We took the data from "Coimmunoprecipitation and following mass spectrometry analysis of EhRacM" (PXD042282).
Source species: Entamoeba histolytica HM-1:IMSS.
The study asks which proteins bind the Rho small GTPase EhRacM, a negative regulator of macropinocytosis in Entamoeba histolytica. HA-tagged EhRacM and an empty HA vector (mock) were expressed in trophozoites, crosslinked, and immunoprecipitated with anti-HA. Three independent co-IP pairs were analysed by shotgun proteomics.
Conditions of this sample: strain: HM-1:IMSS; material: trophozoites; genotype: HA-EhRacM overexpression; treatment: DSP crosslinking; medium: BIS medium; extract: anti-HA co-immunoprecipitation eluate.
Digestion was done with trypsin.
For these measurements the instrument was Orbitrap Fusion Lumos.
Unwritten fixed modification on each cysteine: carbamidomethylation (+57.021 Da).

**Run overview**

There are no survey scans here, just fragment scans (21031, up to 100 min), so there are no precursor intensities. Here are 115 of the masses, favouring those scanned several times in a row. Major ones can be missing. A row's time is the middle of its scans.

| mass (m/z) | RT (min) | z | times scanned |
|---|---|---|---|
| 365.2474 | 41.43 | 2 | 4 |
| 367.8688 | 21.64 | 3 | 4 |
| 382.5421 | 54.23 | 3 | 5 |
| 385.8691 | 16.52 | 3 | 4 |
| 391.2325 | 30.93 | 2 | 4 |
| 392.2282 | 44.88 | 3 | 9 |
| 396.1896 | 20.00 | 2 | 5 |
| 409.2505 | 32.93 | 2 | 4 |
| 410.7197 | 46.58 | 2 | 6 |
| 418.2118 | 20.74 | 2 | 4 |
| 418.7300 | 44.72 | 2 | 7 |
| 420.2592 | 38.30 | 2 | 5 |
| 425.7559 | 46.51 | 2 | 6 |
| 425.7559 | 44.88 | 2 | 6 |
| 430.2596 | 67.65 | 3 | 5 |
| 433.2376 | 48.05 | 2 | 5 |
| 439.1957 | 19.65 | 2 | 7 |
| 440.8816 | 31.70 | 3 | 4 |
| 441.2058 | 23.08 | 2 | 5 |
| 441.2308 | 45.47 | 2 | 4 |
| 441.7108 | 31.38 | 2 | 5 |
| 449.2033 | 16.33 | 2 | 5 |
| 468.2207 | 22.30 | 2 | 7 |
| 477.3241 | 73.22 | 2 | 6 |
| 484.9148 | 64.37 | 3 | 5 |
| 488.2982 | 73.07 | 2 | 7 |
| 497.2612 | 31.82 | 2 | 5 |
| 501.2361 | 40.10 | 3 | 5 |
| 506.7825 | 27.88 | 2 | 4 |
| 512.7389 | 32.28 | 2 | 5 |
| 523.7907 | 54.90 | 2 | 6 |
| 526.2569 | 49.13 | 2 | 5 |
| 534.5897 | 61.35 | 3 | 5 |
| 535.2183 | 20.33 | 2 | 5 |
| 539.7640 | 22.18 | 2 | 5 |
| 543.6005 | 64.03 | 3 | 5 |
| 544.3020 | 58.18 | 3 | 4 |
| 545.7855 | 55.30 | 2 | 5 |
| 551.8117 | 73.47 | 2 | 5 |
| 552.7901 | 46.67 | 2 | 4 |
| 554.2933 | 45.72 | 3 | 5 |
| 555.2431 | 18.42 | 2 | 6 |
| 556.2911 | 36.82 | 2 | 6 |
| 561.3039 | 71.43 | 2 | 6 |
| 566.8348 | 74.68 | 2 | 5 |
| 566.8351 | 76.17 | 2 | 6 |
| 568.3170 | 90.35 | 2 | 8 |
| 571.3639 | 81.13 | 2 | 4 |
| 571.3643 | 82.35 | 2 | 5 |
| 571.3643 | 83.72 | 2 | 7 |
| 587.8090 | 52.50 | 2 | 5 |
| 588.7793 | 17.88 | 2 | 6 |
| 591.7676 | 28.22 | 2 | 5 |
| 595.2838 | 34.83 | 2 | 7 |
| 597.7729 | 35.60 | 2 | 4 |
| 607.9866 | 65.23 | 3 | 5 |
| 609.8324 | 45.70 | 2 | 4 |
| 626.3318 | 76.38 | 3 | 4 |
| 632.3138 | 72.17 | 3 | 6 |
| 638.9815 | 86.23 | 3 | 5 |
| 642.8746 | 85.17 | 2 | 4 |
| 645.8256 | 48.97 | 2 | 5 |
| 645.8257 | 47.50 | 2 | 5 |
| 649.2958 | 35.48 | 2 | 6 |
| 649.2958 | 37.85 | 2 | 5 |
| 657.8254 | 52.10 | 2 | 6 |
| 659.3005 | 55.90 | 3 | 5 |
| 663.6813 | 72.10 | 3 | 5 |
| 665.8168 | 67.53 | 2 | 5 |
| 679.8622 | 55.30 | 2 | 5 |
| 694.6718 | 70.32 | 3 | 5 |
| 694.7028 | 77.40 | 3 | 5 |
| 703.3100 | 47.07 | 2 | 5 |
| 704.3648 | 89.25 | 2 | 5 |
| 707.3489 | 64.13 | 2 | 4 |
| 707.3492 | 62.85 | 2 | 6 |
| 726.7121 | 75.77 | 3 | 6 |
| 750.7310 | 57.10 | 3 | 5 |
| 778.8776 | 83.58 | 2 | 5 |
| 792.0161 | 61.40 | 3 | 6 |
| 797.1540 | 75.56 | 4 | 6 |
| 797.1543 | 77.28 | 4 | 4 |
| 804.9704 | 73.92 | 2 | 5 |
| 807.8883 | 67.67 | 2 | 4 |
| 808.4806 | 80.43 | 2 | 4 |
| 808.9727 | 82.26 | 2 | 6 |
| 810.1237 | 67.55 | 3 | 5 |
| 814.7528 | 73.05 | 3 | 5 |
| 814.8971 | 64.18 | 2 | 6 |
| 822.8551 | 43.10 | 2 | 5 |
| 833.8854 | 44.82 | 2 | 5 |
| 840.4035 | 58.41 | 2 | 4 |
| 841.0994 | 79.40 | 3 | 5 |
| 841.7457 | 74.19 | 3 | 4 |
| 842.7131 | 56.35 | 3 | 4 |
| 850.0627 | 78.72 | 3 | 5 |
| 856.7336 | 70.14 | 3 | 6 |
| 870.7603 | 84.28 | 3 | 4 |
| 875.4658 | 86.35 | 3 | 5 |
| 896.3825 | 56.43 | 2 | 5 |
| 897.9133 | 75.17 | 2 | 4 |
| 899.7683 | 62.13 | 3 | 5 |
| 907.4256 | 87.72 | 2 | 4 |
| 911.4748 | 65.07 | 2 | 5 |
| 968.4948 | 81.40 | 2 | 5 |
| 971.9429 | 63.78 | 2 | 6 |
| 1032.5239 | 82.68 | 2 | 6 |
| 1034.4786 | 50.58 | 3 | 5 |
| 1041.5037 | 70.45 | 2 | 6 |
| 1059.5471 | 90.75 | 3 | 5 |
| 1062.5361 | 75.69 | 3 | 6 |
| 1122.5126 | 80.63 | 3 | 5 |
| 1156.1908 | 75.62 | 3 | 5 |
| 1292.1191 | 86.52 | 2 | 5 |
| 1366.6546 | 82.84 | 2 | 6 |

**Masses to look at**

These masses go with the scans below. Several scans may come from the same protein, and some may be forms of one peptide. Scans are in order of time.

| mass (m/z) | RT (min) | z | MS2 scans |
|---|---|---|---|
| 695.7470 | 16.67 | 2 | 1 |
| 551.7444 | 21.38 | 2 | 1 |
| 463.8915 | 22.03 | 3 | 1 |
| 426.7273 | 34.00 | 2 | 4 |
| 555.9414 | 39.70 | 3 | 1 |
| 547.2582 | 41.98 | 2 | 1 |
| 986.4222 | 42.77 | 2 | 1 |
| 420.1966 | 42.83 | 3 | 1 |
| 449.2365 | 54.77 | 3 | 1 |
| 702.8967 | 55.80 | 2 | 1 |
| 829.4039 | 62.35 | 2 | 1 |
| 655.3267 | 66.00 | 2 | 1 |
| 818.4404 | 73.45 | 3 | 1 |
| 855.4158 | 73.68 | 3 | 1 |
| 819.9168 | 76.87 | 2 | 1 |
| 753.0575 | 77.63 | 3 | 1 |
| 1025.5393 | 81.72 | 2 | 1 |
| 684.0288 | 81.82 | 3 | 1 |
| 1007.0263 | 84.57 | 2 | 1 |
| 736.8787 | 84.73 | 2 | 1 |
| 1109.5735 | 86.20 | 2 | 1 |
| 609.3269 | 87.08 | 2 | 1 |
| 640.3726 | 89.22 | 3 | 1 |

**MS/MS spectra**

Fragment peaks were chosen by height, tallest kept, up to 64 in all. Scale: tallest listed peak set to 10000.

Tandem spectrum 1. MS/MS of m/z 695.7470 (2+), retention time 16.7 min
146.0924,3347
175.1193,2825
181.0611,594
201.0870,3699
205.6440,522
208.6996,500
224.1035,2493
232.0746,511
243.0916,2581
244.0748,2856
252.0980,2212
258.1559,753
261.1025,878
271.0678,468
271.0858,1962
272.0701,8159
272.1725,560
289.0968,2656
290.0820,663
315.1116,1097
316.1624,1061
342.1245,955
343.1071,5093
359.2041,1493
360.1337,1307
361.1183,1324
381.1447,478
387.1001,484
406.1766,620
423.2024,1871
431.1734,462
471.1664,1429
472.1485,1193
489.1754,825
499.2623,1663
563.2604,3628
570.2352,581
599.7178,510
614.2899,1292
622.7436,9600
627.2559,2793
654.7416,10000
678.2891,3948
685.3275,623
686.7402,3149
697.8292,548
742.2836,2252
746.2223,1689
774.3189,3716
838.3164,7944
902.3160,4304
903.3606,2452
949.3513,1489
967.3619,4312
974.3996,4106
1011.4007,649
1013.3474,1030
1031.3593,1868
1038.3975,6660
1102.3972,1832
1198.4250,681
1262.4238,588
Best hit: QCAECDGM[+15.9949]TM[+15.9949]R [0.99]
Fragment annotation: 175.1193: y1, 258.1559: y2-CH4SO, 261.1025: a2, 271.0858: b2-H2O, 272.0701: b2-NH3, 289.0968: b2, 342.1245: b3-H2O, 343.1071: b3-NH3, 359.2041: y3-CH4SO, 360.1337: b3, 361.1183: CAE internal, 406.1766: y3-NH3, 423.2024: y3, 471.1664: b4-H2O, 472.1485: b4-NH3, 489.1754: b4, 563.2604: y5-CH4SO, 570.2352: y4, 627.2559: y5, 678.2891: y6-CH4SO, 686.7402: p-H2O²⁺, 742.2836: y6, 746.2223: b6-H2O, 838.3164: y7-CH4SO, 902.3160: y7, 967.3619: y8-CH4SO, 1013.3474: y8-H2O, 1031.3593: y8, 1038.3975: y9-CH4SO, 1102.3972: y9, 1198.4250: y10-CH4SO, 1262.4238: y10

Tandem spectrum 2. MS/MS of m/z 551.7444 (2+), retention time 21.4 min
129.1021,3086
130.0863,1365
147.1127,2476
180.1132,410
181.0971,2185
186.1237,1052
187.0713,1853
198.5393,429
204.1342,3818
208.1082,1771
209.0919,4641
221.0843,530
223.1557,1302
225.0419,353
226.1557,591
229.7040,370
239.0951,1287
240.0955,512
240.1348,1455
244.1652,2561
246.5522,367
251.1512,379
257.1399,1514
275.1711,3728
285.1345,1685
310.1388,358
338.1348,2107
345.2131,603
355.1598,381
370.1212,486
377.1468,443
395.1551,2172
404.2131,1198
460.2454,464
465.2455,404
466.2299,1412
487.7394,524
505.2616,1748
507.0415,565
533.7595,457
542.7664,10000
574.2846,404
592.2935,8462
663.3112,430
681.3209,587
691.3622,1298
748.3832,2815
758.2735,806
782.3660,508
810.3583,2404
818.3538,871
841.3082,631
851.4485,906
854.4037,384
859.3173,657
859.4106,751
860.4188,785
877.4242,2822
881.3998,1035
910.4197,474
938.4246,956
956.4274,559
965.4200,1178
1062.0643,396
Best hit: HFNDEDTPK [0.99]
Fragment annotation: 129.1021: y1-H2O, 130.0863: y1-NH3, 147.1127: y1, 226.1557: y2-H2O, 244.1652: y2, 257.1399: a2, 285.1345: b2, 345.2131: y3, 758.2735: b6, 818.3538: y7, 841.3082: b7-H2O, 859.3173: b7, 965.4200: y8
Likely interfering peptide: QPEGVSTEAGK/2 at m/z 551.77, with 204.1342: y2, 275.1711: y3, 355.1598: b3, 404.2131: y4, 505.2616: y5, 592.2935: y6, 691.3622: y7, 748.3832: y8, 877.4242: y9, 956.4274: b10

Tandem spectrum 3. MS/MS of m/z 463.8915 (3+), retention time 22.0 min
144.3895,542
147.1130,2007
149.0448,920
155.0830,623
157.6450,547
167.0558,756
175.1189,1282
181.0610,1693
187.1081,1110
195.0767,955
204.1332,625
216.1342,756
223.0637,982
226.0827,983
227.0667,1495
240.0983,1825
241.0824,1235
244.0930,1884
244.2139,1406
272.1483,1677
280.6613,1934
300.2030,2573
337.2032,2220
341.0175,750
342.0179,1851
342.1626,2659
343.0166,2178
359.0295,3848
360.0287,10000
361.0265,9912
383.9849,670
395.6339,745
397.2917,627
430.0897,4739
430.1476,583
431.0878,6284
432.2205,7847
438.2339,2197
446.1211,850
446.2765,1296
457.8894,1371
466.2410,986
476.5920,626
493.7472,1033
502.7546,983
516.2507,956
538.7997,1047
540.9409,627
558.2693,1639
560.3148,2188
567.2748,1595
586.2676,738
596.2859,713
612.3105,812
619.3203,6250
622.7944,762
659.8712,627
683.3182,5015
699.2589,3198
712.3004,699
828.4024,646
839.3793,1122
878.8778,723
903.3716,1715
Best hit: QQEESDIKGAER [0.99]
Fragment annotation: 175.1189: y1, 240.0983: b2-NH3, 272.1483: y5-NH3²⁺, 280.6613: y5²⁺, 337.2032: y6²⁺, 432.2205: y4, 438.2339: y8²⁺, 457.8894: p-H2O³⁺, 493.7472: y9-H2O²⁺, 502.7546: y9²⁺, 558.2693: y10-H2O²⁺, 560.3148: y5, 567.2748: y10²⁺, 622.7944: y11-NH3²⁺, 699.2589: b6-H2O

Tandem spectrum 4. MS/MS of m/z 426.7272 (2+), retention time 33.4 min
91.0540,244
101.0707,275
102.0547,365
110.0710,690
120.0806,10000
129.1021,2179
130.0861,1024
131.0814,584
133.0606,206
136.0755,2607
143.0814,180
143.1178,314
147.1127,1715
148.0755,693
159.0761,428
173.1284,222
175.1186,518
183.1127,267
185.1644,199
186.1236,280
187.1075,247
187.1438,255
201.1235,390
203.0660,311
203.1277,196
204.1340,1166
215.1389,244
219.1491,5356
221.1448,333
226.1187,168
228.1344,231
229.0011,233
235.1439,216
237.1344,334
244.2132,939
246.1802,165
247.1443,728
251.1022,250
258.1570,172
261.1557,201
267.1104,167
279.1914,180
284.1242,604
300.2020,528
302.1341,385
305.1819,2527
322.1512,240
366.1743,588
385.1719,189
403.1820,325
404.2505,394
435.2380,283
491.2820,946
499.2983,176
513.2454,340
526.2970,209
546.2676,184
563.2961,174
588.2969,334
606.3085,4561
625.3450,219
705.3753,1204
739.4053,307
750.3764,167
Best hit: FVDSVTGK [0.99]
Fragment annotation: 120.0806: F immonium, 129.1021: y1-H2O, 130.0861: y1-NH3, 131.0814: TG-CO internal, 147.1127: y1, 159.0761: TG internal, 173.1284: VT-CO internal, 183.1127: VT-H2O internal, 186.1236: y2-H2O, 187.1075: y2-NH3, 201.1235: VT internal, 203.0660: DS internal, 204.1340: y2, 219.1491: a2, 247.1443: b2, 284.1242: VDS-H2O internal, 302.1341: VDS internal, 305.1819: y3, 403.1820: DSVT internal, 404.2505: y4, 491.2820: y5, 588.2969: y6-H2O, 606.3085: y6, 705.3753: y7

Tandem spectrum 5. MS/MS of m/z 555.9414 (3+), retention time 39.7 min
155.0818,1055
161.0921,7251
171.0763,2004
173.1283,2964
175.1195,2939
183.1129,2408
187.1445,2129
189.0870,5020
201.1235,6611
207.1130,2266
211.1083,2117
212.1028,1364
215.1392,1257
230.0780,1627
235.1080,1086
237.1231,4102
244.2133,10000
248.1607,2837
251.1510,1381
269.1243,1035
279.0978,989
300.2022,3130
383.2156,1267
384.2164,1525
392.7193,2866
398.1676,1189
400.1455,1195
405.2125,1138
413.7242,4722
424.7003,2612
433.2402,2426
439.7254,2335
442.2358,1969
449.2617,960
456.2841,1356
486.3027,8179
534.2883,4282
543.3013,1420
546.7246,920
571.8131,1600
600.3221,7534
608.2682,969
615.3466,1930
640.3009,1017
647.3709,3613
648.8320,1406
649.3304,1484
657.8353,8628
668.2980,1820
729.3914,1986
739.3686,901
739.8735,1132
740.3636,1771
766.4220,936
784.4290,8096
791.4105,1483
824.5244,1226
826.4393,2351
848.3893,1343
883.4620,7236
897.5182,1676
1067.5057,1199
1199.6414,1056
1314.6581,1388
Best hit: none found

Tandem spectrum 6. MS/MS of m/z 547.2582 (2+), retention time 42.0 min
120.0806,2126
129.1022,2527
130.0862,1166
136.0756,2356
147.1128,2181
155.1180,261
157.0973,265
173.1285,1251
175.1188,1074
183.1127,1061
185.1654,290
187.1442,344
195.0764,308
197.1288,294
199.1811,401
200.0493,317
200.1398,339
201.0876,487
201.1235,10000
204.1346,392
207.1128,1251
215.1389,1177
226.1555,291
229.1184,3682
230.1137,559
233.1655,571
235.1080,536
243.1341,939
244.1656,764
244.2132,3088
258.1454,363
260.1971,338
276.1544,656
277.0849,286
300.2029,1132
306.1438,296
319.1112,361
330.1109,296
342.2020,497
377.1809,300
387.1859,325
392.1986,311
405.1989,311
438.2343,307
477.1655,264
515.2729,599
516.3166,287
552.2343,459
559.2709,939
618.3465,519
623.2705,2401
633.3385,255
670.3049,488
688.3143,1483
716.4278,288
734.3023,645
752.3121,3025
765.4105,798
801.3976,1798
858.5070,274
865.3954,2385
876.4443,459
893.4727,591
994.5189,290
Best hit: DLLEAM[+15.9949]EEK [0.99]
Fragment annotation: 129.1022: y1-H2O, 130.0862: y1-NH3, 147.1128: y1, 201.0876: EA internal, 201.1235: a2, 215.1389: LE-CO internal, 229.1184: b2, 243.1341: LE internal, 258.1454: y2-H2O, 276.1544: y2, 277.0849: M[+15.9949]E internal, 342.2020: b3, 387.1859: y3-H2O, 405.1989: y3, 477.1655: EAM[+15.9949]E internal, 552.2343: y4, 559.2709: y5-CH4SO, 623.2705: y5, 688.3143: y6-CH4SO, 734.3023: y6-H2O, 752.3121: y6, 801.3976: y7-CH4SO, 865.3954: y7

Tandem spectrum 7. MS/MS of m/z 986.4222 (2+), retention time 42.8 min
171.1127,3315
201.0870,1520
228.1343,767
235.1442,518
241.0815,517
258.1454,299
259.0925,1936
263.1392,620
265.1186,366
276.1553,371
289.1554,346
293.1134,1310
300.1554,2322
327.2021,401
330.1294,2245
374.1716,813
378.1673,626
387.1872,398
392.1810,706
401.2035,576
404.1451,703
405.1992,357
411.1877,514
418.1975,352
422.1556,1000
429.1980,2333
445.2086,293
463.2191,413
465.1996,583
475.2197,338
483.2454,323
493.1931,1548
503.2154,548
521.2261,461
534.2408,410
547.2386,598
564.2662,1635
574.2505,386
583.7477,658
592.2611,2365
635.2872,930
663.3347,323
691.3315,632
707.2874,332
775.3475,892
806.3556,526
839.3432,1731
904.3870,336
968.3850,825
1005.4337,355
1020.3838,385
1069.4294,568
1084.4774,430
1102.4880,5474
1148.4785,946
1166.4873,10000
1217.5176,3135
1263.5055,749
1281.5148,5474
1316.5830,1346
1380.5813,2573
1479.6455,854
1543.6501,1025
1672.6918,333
Best hit: VAEEYVDPTEGM[+15.9949]TEEEK [0.99]
Fragment annotation: 171.1127: b2, 201.0870: AE internal, 235.1442: YV-CO internal, 241.0815: EE-H2O internal, 258.1454: y2-H2O, 259.0925: EE internal, 263.1392: YV internal, 265.1186: EY-CO internal, 276.1553: y2, 293.1134: EY internal, 300.1554: b3, 330.1294: AEE internal, 374.1716: EYV-H2O internal, 378.1673: YVD internal, 387.1872: y3-H2O, 392.1810: EYV internal, 401.2035: a4, 404.1451: EEY-H2O internal, 405.1992: y3, 411.1877: b4-H2O, 422.1556: EEY internal, 429.1980: b4, 475.2197: YVDP internal, 493.1931: AEEY internal, 521.2261: EEYV internal, 534.2408: y4, 564.2662: a5, 574.2505: b5-H2O, 583.7477: y10²⁺, 592.2611: b5, 635.2872: y5, 663.3347: a6, 691.3315: b6, 775.3475: y7-CH4SO, 806.3556: b7, 839.3432: y7, 904.3870: y8-CH4SO, 968.3850: y8, 1005.4337: y9-CH4SO, 1069.4294: y9, 1102.4880: y10-CH4SO, 1148.4785: y10-H2O, 1166.4873: y10, 1217.5176: y11-CH4SO, 1263.5055: y11-H2O, 1281.5148: y11, 1316.5830: y12-CH4SO, 1380.5813: y12, 1479.6455: y13-CH4SO, 1543.6501: y13, 1672.6918: y14

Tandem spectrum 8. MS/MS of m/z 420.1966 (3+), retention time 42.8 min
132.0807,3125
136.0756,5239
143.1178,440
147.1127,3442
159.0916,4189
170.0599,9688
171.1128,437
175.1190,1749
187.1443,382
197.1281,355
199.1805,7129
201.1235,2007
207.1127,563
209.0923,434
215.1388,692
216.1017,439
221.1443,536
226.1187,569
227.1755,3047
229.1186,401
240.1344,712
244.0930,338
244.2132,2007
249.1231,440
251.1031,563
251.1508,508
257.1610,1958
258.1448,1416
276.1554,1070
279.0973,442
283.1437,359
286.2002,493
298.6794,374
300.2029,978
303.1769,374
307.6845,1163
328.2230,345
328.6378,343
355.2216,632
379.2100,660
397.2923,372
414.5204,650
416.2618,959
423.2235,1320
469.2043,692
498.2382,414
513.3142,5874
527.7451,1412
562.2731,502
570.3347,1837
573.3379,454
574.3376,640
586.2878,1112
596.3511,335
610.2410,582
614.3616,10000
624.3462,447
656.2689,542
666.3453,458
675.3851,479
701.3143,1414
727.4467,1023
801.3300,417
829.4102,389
Best hit: WENKDYFEK [0.99]
Fragment annotation: 136.0756: Y immonium, 147.1127: y1, 159.0916: W immonium, 258.1448: y2-H2O, 276.1554: y2, 328.6378: b5-NH3²⁺, 414.5204: p-NH3³⁺, 423.2235: y3, 527.7451: y8-H2O²⁺, 586.2878: y4, 656.2689: b5-NH3, 701.3143: y5, 829.4102: y6

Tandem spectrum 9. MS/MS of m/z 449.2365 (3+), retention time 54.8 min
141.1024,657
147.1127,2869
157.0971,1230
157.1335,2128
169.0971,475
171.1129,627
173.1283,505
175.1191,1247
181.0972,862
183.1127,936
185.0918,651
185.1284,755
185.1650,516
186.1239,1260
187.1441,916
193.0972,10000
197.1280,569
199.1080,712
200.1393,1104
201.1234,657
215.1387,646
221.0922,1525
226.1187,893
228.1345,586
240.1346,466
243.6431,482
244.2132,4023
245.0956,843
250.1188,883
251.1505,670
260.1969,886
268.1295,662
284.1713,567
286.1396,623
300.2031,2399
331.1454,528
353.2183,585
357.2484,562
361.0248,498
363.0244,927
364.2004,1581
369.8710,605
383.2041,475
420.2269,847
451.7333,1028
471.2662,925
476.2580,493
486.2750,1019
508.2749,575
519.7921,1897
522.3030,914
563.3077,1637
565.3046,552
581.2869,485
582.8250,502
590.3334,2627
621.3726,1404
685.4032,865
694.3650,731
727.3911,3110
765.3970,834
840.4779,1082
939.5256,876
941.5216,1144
Best hit: GYSPTLHGLCLK [0.99]
Fragment annotation: 147.1127: y1, 157.0971: SP-CO internal, 171.1129: GL internal, 181.0972: PT-H2O internal, 185.0918: SP internal, 187.1441: TL-CO internal, 193.0972: a2, 197.1280: TL-H2O internal, 199.1080: PT internal, 215.1387: TL internal, 221.0922: b2, 251.1505: LH internal, 260.1969: y2, 268.1295: SPT-H2O internal, 286.1396: SPT internal, 331.1454: GLC internal, 364.2004: y6²⁺, 420.2269: y3, 471.2662: y8²⁺, 519.7921: y9²⁺, 563.3077: y10²⁺, 590.3334: y5, 727.3911: y6, 840.4779: y7, 941.5216: y8

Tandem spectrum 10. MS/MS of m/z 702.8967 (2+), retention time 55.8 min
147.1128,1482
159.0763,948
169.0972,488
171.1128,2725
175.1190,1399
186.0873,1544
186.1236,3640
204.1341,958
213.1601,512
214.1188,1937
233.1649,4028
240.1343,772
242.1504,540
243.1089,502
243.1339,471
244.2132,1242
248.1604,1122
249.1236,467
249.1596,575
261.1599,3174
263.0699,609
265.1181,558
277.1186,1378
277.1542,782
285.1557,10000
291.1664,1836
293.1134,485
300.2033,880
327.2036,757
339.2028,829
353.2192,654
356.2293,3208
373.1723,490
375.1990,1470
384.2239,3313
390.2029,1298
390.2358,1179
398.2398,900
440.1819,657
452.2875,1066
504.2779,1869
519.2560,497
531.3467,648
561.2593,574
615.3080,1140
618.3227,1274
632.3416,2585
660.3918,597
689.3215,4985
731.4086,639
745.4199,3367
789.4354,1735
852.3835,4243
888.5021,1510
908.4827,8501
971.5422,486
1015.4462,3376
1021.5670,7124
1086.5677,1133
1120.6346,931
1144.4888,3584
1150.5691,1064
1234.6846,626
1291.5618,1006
Best hit: VANVIYIQNVSGK [0.99]
Fragment annotation: 147.1128: y1, 171.1128: b2, 186.0873: AN internal, 186.1236: y2-H2O, 204.1341: y2, 213.1601: VI internal, 214.1188: NV internal, 242.1504: IQ internal, 243.1089: QN internal, 249.1596: IY-CO internal, 277.1542: IY internal, 285.1557: b3, 291.1664: y3, 327.2036: NVI internal, 356.2293: a4, 384.2239: b4, 390.2358: y4, 398.2398: ANVI internal, 504.2779: y5, 519.2560: YIQN internal, 615.3080: y6-NH3, 632.3416: y6, 745.4199: y7, 908.4827: y8, 1021.5670: y9, 1120.6346: y10, 1234.6846: y11
Likely interfering peptide: IFEYYGAADAER/2 at m/z 702.83, with 175.1190: y1, 261.1599: b2, 375.1990: y3, 390.2029: b3, 561.2593: y5, 689.3215: y7, 852.3835: y8, 1015.4462: y9, 1144.4888: y10, 1291.5618: y11

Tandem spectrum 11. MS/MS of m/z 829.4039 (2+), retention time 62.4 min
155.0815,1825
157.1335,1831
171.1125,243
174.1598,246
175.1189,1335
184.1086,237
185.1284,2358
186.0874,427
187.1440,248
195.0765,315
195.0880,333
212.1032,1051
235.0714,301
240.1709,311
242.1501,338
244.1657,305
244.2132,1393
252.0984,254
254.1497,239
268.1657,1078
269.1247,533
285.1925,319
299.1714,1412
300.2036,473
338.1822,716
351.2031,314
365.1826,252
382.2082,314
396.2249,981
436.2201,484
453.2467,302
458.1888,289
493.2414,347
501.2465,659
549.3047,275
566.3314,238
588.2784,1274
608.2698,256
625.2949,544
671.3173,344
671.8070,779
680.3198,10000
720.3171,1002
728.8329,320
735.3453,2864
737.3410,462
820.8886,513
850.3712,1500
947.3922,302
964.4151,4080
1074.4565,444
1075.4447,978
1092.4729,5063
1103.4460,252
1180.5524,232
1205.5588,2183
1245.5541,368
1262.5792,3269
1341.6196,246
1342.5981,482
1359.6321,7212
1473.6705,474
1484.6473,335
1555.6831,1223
Best hit: LANPGLQNDFSYYR [0.99]
Fragment annotation: 155.0815: PG internal, 157.1335: a2, 171.1125: GL internal, 175.1189: y1, 184.1086: NP-CO internal, 185.1284: b2, 186.0874: AN internal, 212.1032: NP internal, 242.1501: LQ internal, 268.1657: PGL internal, 269.1247: NPG internal, 299.1714: b3, 338.1822: y2, 382.2082: NPGL internal, 396.2249: b4, 436.2201: b5-NH3, 453.2467: b5, 501.2465: y3, 549.3047: b6-NH3, 566.3314: b6, 588.2784: y4, 625.2949: PGLQND internal, 671.3173: y11-H2O²⁺, 671.8070: y11-NH3²⁺, 680.3198: y11²⁺, 728.8329: y12-NH3²⁺, 735.3453: y5, 737.3410: y12²⁺, 820.8886: p-NH3²⁺, 850.3712: y6, 947.3922: y7-NH3, 964.4151: y7, 1074.4565: y8-H2O, 1075.4447: y8-NH3, 1092.4729: y8, 1205.5588: y9, 1245.5541: y10-NH3, 1262.5792: y10, 1341.6196: y11-H2O, 1342.5981: y11-NH3, 1359.6321: y11, 1473.6705: y12

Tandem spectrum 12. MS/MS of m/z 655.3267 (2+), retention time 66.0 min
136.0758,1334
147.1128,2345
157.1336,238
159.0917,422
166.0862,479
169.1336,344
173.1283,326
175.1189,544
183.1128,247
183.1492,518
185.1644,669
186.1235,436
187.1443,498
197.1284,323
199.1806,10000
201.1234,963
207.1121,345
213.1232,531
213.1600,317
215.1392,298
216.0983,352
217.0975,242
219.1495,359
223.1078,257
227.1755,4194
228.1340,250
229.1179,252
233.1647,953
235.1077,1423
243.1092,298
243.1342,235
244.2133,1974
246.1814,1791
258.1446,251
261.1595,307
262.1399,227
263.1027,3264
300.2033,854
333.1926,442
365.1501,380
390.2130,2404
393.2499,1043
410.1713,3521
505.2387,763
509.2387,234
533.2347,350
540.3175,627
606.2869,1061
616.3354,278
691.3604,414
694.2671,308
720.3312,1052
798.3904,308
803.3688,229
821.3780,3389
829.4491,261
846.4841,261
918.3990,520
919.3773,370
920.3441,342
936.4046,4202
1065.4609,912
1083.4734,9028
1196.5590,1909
Best hit: ILFDTNTDGWK [0.99]
Fragment annotation: 147.1128: y1, 159.0917: W immonium, 199.1806: a2, 216.0983: TN internal, 227.1755: b2, 233.1647: LF-CO internal, 235.1077: FD-CO internal, 261.1595: LF internal, 263.1027: FD internal, 333.1926: y2, 390.2130: y3, 505.2387: y4, 533.2347: y9-H2O²⁺, 606.2869: y5, 720.3312: y6, 803.3688: y7-H2O, 821.3780: y7, 918.3990: y8-H2O, 919.3773: y8-NH3, 936.4046: y8, 1065.4609: y9-H2O, 1083.4734: y9, 1196.5590: y10

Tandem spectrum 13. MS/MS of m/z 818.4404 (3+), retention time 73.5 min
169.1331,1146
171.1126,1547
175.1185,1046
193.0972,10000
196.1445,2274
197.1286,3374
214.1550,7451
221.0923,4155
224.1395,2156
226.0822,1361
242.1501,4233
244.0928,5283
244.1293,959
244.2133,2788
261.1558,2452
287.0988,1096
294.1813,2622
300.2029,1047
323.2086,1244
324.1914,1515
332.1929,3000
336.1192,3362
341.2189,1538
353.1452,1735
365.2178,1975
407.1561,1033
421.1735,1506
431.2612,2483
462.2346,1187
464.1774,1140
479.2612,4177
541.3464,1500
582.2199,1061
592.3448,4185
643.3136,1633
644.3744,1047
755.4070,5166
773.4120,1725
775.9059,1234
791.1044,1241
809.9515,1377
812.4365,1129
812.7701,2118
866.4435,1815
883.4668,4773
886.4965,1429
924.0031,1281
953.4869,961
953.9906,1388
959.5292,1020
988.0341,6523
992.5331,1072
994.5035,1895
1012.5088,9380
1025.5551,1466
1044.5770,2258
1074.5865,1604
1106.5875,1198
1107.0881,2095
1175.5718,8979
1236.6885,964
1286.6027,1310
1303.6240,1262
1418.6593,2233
Best hit: QIVLEM[+15.9949]RPVIENEIENVVANK [0.90]
Fragment annotation: 214.1550: a2, 224.1395: b2-H2O, 242.1501: b2, 244.1293: y2-NH3, 261.1558: y2, 323.2086: b3-H2O, 324.1914: b3-NH3, 332.1929: y3, 341.2189: b3, 431.2612: y4, 644.3744: y6, 755.4070: y7-H2O, 773.4120: y7, 812.4365: p-H2O³⁺, 812.7701: p-NH3³⁺, 953.4869: b16-H2O²⁺, 953.9906: b16-NH3²⁺, 1074.5865: y19-CH4SO²⁺, 1106.5875: y19²⁺, 1107.0881: y19²⁺+i

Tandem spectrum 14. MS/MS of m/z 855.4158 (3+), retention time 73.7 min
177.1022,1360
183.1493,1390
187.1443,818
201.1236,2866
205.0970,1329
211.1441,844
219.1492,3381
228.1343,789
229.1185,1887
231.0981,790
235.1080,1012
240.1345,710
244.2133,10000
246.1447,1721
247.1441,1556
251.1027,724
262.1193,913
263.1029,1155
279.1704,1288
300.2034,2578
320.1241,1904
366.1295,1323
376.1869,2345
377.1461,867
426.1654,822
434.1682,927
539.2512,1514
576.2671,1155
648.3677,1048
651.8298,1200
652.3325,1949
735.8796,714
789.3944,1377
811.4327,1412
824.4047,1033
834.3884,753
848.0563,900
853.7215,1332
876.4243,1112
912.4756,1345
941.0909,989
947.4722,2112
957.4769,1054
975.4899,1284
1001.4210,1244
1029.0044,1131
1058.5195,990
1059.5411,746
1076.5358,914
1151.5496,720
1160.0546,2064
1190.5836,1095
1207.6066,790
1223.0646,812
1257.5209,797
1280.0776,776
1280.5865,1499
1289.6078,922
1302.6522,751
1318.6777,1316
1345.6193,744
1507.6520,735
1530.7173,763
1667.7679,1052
Best hit: FVEYIHSVTNKPISYDYFDIN [0.99]
Fragment annotation: 219.1492: a2, 228.1343: y2-H2O, 229.1185: y2-NH3, 246.1447: y2, 247.1441: b2, 366.1295: SYD internal, 376.1869: b3, 426.1654: DYF internal, 539.2512: b4, 576.2671: PISYD internal, 652.3325: b5, 789.3944: b6, 876.4243: b7, 947.4722: b16²⁺, 957.4769: b8-H2O, 975.4899: b8, 1029.0044: b17²⁺, 1076.5358: b9, 1160.0546: b19²⁺, 1190.5836: b10, 1318.6777: b11

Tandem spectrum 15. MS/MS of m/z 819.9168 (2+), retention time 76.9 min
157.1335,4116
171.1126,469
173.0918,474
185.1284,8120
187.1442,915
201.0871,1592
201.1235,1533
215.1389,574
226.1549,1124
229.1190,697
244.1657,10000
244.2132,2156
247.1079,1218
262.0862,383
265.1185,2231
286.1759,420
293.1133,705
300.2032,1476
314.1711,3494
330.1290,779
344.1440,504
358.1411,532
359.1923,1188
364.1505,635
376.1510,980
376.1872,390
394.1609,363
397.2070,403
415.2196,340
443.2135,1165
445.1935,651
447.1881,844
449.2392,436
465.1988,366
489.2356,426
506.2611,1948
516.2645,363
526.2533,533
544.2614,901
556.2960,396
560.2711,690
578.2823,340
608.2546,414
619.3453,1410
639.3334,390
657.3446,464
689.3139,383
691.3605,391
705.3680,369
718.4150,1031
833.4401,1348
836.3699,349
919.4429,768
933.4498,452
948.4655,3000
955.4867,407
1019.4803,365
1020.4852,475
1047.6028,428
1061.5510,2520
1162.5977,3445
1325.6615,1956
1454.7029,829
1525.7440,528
Best hit: IAEYTLDDVIFDPK [0.99]
Fragment annotation: 157.1335: a2, 173.0918: AE-CO internal, 185.1284: b2, 187.1442: TL-CO internal, 201.0871: AE internal, 201.1235: LD-CO internal, 215.1389: TL internal, 226.1549: y2-H2O, 229.1190: LD internal, 244.1657: y2, 247.1079: YT-H2O internal, 265.1185: YT internal, 286.1759: a3, 293.1133: EY internal, 314.1711: b3, 330.1290: DDV internal, 344.1440: LDD internal, 359.1923: y3, 364.1505: AEY internal, 376.1510: EYT-H2O internal, 376.1872: IFD internal, 394.1609: EYT internal, 443.2135: LDDV internal, 445.1935: TLDD internal, 465.1988: AEYT internal, 489.2356: y4-NH3, 506.2611: y4, 560.2711: b5-H2O, 578.2823: b5, 619.3453: y5, 691.3605: b6, 718.4150: y6, 833.4401: y7, 948.4655: y8, 1020.4852: b9, 1061.5510: y9, 1162.5977: y10, 1325.6615: y11, 1454.7029: y12, 1525.7440: y13

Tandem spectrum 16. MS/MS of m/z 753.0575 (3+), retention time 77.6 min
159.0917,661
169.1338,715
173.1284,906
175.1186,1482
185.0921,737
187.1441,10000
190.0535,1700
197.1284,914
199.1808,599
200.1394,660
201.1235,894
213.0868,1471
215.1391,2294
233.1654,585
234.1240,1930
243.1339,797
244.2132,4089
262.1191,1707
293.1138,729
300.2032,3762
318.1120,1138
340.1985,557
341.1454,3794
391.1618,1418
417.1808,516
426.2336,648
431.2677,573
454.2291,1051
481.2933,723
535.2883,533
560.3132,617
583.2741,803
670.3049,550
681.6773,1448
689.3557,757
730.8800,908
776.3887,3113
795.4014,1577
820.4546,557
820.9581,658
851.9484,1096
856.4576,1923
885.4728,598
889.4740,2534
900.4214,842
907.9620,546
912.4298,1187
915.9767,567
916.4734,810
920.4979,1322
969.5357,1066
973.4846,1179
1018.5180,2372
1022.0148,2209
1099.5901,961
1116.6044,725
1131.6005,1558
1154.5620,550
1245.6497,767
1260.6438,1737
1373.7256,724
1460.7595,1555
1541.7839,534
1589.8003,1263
Best hit: TIPDQIESLELELSEEQKR [0.99]
Fragment annotation: 173.1284: SL-CO internal, 175.1186: y1, 185.0921: PD-CO internal, 187.1441: a2, 197.1284: b2-H2O, 201.1235: SL internal, 213.0868: PD internal, 215.1391: b2, 243.1339: IE internal, 341.1454: PDQ internal, 431.2677: y3, 454.2291: IPDQ internal, 560.3132: y4, 583.2741: PDQIE internal, 670.3049: PDQIES internal, 681.6773: y17³⁺, 689.3557: y5, 730.8800: y12²⁺, 776.3887: y6, 795.4014: y13²⁺, 851.9484: y14²⁺, 889.4740: y7, 915.9767: y15²⁺, 916.4734: y15²⁺+i, 973.4846: y16²⁺, 1018.5180: y8, 1022.0148: y17²⁺, 1131.6005: y9, 1260.6438: y10, 1373.7256: y11, 1460.7595: y12, 1589.8003: y13

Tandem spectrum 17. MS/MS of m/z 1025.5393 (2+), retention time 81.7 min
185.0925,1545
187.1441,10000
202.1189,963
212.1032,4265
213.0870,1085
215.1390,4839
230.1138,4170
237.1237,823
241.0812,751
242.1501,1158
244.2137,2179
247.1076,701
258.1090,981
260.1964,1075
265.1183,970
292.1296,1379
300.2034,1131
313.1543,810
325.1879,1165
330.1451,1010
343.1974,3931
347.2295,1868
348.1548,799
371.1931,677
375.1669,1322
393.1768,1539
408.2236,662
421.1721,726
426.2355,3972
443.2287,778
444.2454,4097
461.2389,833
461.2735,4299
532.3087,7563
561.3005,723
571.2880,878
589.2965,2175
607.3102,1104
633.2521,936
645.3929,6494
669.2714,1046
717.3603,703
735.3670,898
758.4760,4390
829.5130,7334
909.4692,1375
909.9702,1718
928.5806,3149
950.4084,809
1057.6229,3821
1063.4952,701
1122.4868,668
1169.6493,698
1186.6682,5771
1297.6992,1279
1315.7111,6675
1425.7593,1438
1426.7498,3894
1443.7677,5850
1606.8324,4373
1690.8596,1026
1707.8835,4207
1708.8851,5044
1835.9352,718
Best hit: TLQTYQEEEVALLANSLK [0.99]
Fragment annotation: 187.1441: a2, 202.1189: QT-CO internal, 212.1032: QT-H2O internal, 215.1390: b2, 230.1138: QT internal, 237.1237: TY-CO internal, 242.1501: LQ internal, 247.1076: TY-H2O internal, 258.1090: QE internal, 260.1964: y2, 265.1183: TY internal, 292.1296: YQ internal, 325.1879: b3-H2O, 343.1974: b3, 347.2295: y3, 375.1669: QTY-H2O internal, 393.1768: QTY internal, 421.1721: YQE internal, 426.2355: b4-H2O, 444.2454: b4, 461.2735: y4, 532.3087: y5, 589.2965: b5-H2O, 607.3102: b5, 645.3929: y6, 717.3603: b6-H2O, 735.3670: b6, 758.4760: y7, 829.5130: y8, 909.4692: y16-H2O²⁺, 909.9702: y16-H2O²⁺+i, 928.5806: y9, 1057.6229: y10, 1122.4868: b9, 1169.6493: y11-NH3, 1186.6682: y11, 1297.6992: y12-H2O, 1315.7111: y12, 1425.7593: y13-H2O, 1426.7498: y13-NH3, 1443.7677: y13, 1606.8324: y14, 1690.8596: y15-NH3, 1707.8835: y15, 1708.8851: y15+i, 1835.9352: y16

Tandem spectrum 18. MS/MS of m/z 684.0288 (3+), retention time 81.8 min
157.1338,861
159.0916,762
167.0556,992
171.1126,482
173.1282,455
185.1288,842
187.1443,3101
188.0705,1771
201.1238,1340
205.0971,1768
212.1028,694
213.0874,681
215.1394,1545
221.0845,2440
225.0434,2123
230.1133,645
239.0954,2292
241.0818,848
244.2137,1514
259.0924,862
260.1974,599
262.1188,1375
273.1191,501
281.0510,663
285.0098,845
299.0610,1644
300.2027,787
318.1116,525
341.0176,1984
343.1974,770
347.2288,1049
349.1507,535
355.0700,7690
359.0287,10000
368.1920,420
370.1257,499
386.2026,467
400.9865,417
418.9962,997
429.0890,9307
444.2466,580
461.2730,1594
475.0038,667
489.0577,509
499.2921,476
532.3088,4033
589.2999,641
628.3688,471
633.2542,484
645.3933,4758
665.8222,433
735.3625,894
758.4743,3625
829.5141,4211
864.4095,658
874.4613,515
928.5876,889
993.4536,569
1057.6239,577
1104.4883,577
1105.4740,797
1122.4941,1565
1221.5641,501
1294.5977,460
The same neutral mass as scan 17, at another charge and at about the same time. Recurring here: scan 17's y3, y4, y5, y6, y7, y8, y9 and y10.
Best hit: TLQTYQEEEVALLANSLK [0.99]
Fragment annotation: 187.1443: a2, 215.1394: b2, 260.1974: y2, 273.1191: ANS internal, 343.1974: b3, 347.2288: y3, 386.2026: LANS internal, 444.2466: b4, 461.2730: y4, 532.3088: y5, 589.2999: b5-H2O, 628.3688: y6-NH3, 645.3933: y6, 735.3625: b6, 758.4743: y7, 829.5141: y8, 864.4095: b7, 928.5876: y9, 993.4536: b8, 1057.6239: y10, 1104.4883: b9-H2O, 1105.4740: b9-NH3, 1122.4941: b9, 1221.5641: b10

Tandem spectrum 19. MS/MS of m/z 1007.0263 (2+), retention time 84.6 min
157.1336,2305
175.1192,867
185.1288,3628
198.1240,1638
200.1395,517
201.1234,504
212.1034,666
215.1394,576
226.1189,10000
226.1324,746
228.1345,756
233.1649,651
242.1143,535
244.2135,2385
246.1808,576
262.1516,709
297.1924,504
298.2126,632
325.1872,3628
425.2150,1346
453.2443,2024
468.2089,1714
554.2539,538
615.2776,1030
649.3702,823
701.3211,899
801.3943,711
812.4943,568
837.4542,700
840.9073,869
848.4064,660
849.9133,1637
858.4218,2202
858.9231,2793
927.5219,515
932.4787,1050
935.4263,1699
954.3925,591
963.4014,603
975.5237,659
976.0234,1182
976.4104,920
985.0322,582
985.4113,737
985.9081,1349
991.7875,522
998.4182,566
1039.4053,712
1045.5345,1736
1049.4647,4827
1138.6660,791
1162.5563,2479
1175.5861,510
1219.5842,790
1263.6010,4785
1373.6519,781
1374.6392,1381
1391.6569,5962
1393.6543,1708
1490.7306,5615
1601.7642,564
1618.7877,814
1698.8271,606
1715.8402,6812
Best hit: AIIPQVQTINSFFEYSR [0.99]
Fragment annotation: 157.1336: a2, 175.1192: y1, 185.1288: b2, 198.1240: PQ-CO internal, 200.1395: QV-CO internal, 215.1394: TI internal, 226.1189: PQ internal, 228.1345: QV internal, 262.1516: y2, 298.2126: b3, 325.1872: PQV internal, 425.2150: y3, 453.2443: PQVQ internal, 554.2539: y4, 701.3211: y5, 849.9133: y14-NH3²⁺, 858.4218: y14²⁺, 858.9231: y14²⁺+i, 935.4263: y7, 1049.4647: y8, 1162.5563: y9, 1263.6010: y10, 1373.6519: y11-H2O, 1374.6392: y11-NH3, 1391.6569: y11, 1490.7306: y12, 1601.7642: y13-NH3, 1618.7877: y13, 1698.8271: y14-NH3, 1715.8402: y14

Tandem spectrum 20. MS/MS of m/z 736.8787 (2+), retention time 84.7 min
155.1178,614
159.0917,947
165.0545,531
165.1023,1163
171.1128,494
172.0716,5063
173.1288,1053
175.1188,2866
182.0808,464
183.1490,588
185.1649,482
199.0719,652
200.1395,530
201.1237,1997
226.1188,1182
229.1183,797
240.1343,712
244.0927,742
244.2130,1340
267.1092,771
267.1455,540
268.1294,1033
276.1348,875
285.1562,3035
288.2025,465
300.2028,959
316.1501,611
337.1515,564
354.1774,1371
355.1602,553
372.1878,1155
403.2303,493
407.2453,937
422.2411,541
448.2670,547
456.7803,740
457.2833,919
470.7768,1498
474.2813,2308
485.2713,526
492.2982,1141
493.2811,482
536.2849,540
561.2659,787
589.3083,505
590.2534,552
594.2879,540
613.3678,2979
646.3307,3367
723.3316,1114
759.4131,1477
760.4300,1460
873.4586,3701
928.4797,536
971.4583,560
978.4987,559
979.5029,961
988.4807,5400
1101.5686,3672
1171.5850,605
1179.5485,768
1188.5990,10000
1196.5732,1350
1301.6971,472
Best hit: NGLSLDNLGDWLR [0.99]
Fragment annotation: 159.0917: W immonium, 171.1128: GL internal, 172.0716: b2, 173.1288: LS-CO internal, 175.1188: y1, 201.1237: LS internal, 229.1183: LD internal, 267.1455: b3-H2O, 268.1294: b3-NH3, 285.1562: b3, 288.2025: y2, 316.1501: SLD internal, 354.1774: b4-H2O, 355.1602: b4-NH3, 372.1878: b4, 474.2813: y3, 485.2713: b5, 589.3083: y4, 646.3307: y5, 759.4131: y6, 873.4586: y7, 971.4583: y8-NH3, 988.4807: y8, 1101.5686: y9, 1188.5990: y10

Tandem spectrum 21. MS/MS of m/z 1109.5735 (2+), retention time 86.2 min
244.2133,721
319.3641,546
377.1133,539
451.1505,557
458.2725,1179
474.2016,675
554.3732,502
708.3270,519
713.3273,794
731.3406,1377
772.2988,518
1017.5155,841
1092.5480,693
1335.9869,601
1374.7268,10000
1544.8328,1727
Best hit: ALCESLGIPFITLESEPVSR [0.90]
Fragment annotation: 377.1133: CES internal, 458.2725: y4, 474.2016: b4, 713.3273: b7-H2O, 731.3406: b7, 1017.5155: y9, 1374.7268: y12

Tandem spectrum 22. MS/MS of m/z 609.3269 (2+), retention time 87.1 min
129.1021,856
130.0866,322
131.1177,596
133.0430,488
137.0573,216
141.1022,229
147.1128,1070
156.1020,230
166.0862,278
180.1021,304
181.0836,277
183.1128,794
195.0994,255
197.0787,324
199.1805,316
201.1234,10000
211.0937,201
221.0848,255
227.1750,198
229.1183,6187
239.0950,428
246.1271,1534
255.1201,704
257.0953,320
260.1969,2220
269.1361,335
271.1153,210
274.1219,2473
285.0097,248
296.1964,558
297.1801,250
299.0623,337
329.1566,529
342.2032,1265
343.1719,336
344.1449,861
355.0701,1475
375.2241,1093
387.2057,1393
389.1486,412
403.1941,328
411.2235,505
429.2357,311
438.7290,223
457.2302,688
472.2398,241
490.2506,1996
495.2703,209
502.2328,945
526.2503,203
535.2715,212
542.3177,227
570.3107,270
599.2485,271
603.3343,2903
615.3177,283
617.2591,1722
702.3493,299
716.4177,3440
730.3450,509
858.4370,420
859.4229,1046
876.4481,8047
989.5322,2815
Best hit: DLICLLDDLK [0.99]
Fragment annotation: 129.1021: y1-H2O, 130.0866: y1-NH3, 133.0430: C(cam) immonium, 147.1128: y1, 199.1805: LI-CO internal, 201.1234: a2, 227.1750: LI internal, 229.1183: b2, 246.1271: IC-CO internal, 260.1969: y2, 274.1219: IC internal, 342.2032: b3, 344.1449: LDD internal, 375.2241: y3, 387.2057: LIC internal, 438.7290: y7²⁺, 457.2302: LLDD internal, 472.2398: y4-H2O, 490.2506: y4, 495.2703: y8²⁺, 502.2328: b4, 603.3343: y5, 615.3177: b5, 716.4177: y6, 858.4370: y7-H2O, 859.4229: y7-NH3, 876.4481: y7, 989.5322: y8

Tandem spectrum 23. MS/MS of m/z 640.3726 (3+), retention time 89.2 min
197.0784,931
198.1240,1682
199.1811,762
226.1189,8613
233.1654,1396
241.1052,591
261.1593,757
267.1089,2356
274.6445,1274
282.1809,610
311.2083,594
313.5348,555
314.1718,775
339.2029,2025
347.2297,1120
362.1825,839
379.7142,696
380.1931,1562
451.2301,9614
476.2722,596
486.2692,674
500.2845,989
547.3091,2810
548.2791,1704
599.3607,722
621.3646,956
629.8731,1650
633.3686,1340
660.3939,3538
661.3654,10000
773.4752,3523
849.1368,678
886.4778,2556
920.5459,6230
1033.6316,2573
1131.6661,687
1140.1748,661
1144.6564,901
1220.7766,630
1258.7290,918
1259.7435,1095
Best hit: HELAPIPQIFLIAESLK [0.99]
Fragment annotation: 226.1189: b4²⁺, 233.1654: IF-CO internal, 261.1593: IF internal, 267.1089: b2, 274.6445: b5²⁺, 282.1809: LAP internal, 314.1718: ELA internal, 339.2029: IPQ internal, 347.2297: y3, 362.1825: b3-H2O, 379.7142: b7²⁺, 380.1931: b3, 451.2301: b4, 476.2722: y4, 486.2692: PQIF internal, 500.2845: b9²⁺, 547.3091: y5, 548.2791: b5, 629.8731: y11²⁺, 633.3686: a6, 660.3939: y6, 661.3654: b6, 773.4752: y7, 886.4778: b8, 920.5459: y8, 1033.6316: y9, 1144.6564: y10-NH3, 1258.7290: y11

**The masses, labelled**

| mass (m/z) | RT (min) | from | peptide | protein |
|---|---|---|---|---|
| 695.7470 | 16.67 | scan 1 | QCAECDGM[+15.9949]TM[+15.9949]R | High cysteine membrane protein group 2 (B1N2K5) |
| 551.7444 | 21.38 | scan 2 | HFNDEDTPK | CYRIA/CYRIB Rac1 binding domain-containing protein (C4LXG8) |
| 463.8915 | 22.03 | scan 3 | QQEESDIKGAER | Uncharacterized protein (C4LUV3) |
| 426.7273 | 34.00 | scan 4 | FVDSVTGK | TLDc domain-containing protein (C4LWC1) |
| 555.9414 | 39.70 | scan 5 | unknown | - |
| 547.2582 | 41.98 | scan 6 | DLLEAM[+15.9949]EEK | TLDc domain-containing protein (C4LWC1) |
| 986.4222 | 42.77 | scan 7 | VAEEYVDPTEGM[+15.9949]TEEEK | Uncharacterized protein (C4LUV3) |
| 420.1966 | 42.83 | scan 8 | WENKDYFEK | ABM domain-containing protein (C4M0P9) |
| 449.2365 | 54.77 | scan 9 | GYSPTLHGLCLK | High cysteine membrane protein group 2 (B1N2K5) |
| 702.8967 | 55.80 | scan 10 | VANVIYIQNVSGK | TLDc domain-containing protein (C4LWC1) |
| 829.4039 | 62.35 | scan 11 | LANPGLQNDFSYYR | CYRIA/CYRIB Rac1 binding domain-containing protein (C4LXG8) |
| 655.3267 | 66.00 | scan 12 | ILFDTNTDGWK | TLDc domain-containing protein (C4LWC1) |
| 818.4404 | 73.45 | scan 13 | QIVLEM[+15.9949]RPVIENEIENVVANK | TLDc domain-containing protein (C4LWC1) |
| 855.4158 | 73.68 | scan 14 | FVEYIHSVTNKPISYDYFDIN | ABM domain-containing protein (C4M0P9) |
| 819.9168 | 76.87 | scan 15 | IAEYTLDDVIFDPK | TLDc domain-containing protein (C4LWC1) |
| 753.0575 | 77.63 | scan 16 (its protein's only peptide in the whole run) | TIPDQIESLELELSEEQKR | Uncharacterized protein (C4LUP3) (rests on one peptide) |
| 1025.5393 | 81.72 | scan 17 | TLQTYQEEEVALLANSLK | CYRIA/CYRIB Rac1 binding domain-containing protein (C4LXG8) |
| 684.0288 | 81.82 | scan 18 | TLQTYQEEEVALLANSLK | CYRIA/CYRIB Rac1 binding domain-containing protein (C4LXG8) |
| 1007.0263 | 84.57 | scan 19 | AIIPQVQTINSFFEYSR | CYRIA/CYRIB Rac1 binding domain-containing protein (C4LXG8) |
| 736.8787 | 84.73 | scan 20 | NGLSLDNLGDWLR | CYRIA/CYRIB Rac1 binding domain-containing protein (C4LXG8) |
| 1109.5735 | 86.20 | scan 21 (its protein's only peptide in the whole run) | ALCESLGIPFITLESEPVSR | tRNA(Ile)-lysidine/2-thiocytidine synthase N-terminal domain-containing protein (C4LZB3) (rests on one peptide) |
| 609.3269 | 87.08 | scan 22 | DLICLLDDLK | TLDc domain-containing protein (C4LWC1) |
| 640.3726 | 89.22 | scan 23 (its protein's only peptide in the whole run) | HELAPIPQIFLIAESLK | VWFA domain-containing protein (C4M3X3) (rests on one peptide) |

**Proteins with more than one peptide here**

- Scans 1 and 9: 2 peptides of High cysteine membrane protein group 2 (EHI_110460, B1N2K5). These scans cover residues 68-79 and 123-133 of its 148 residues.
- Scans 2, 11, 17, 18, 19 and 20: 5 peptides of CYRIA/CYRIB Rac1 binding domain-containing protein (EHI_131000, C4LXG8). These scans cover residues 72-88, 135-148, 196-208, 262-279 and 284-292 of its 299 residues.
- Scans 3 and 7: 2 peptides of Uncharacterized protein (EHI_178890, C4LUV3). These scans cover residues 50-66 and 73-84 of its 213 residues.
- Scans 4, 6, 10, 12, 13, 15 and 22: 7 peptides of TLDc domain-containing protein (EHI_155720, C4LWC1). These scans cover residues 29-42, 73-82, 98-106, 171-191, 195-205, 209-216 and 292-304 of its 344 residues.
- Scans 8 and 14: 2 peptides of ABM domain-containing protein (EHI_009840, C4M0P9). These scans cover residues 55-63 and 73-93 of its 93 residues.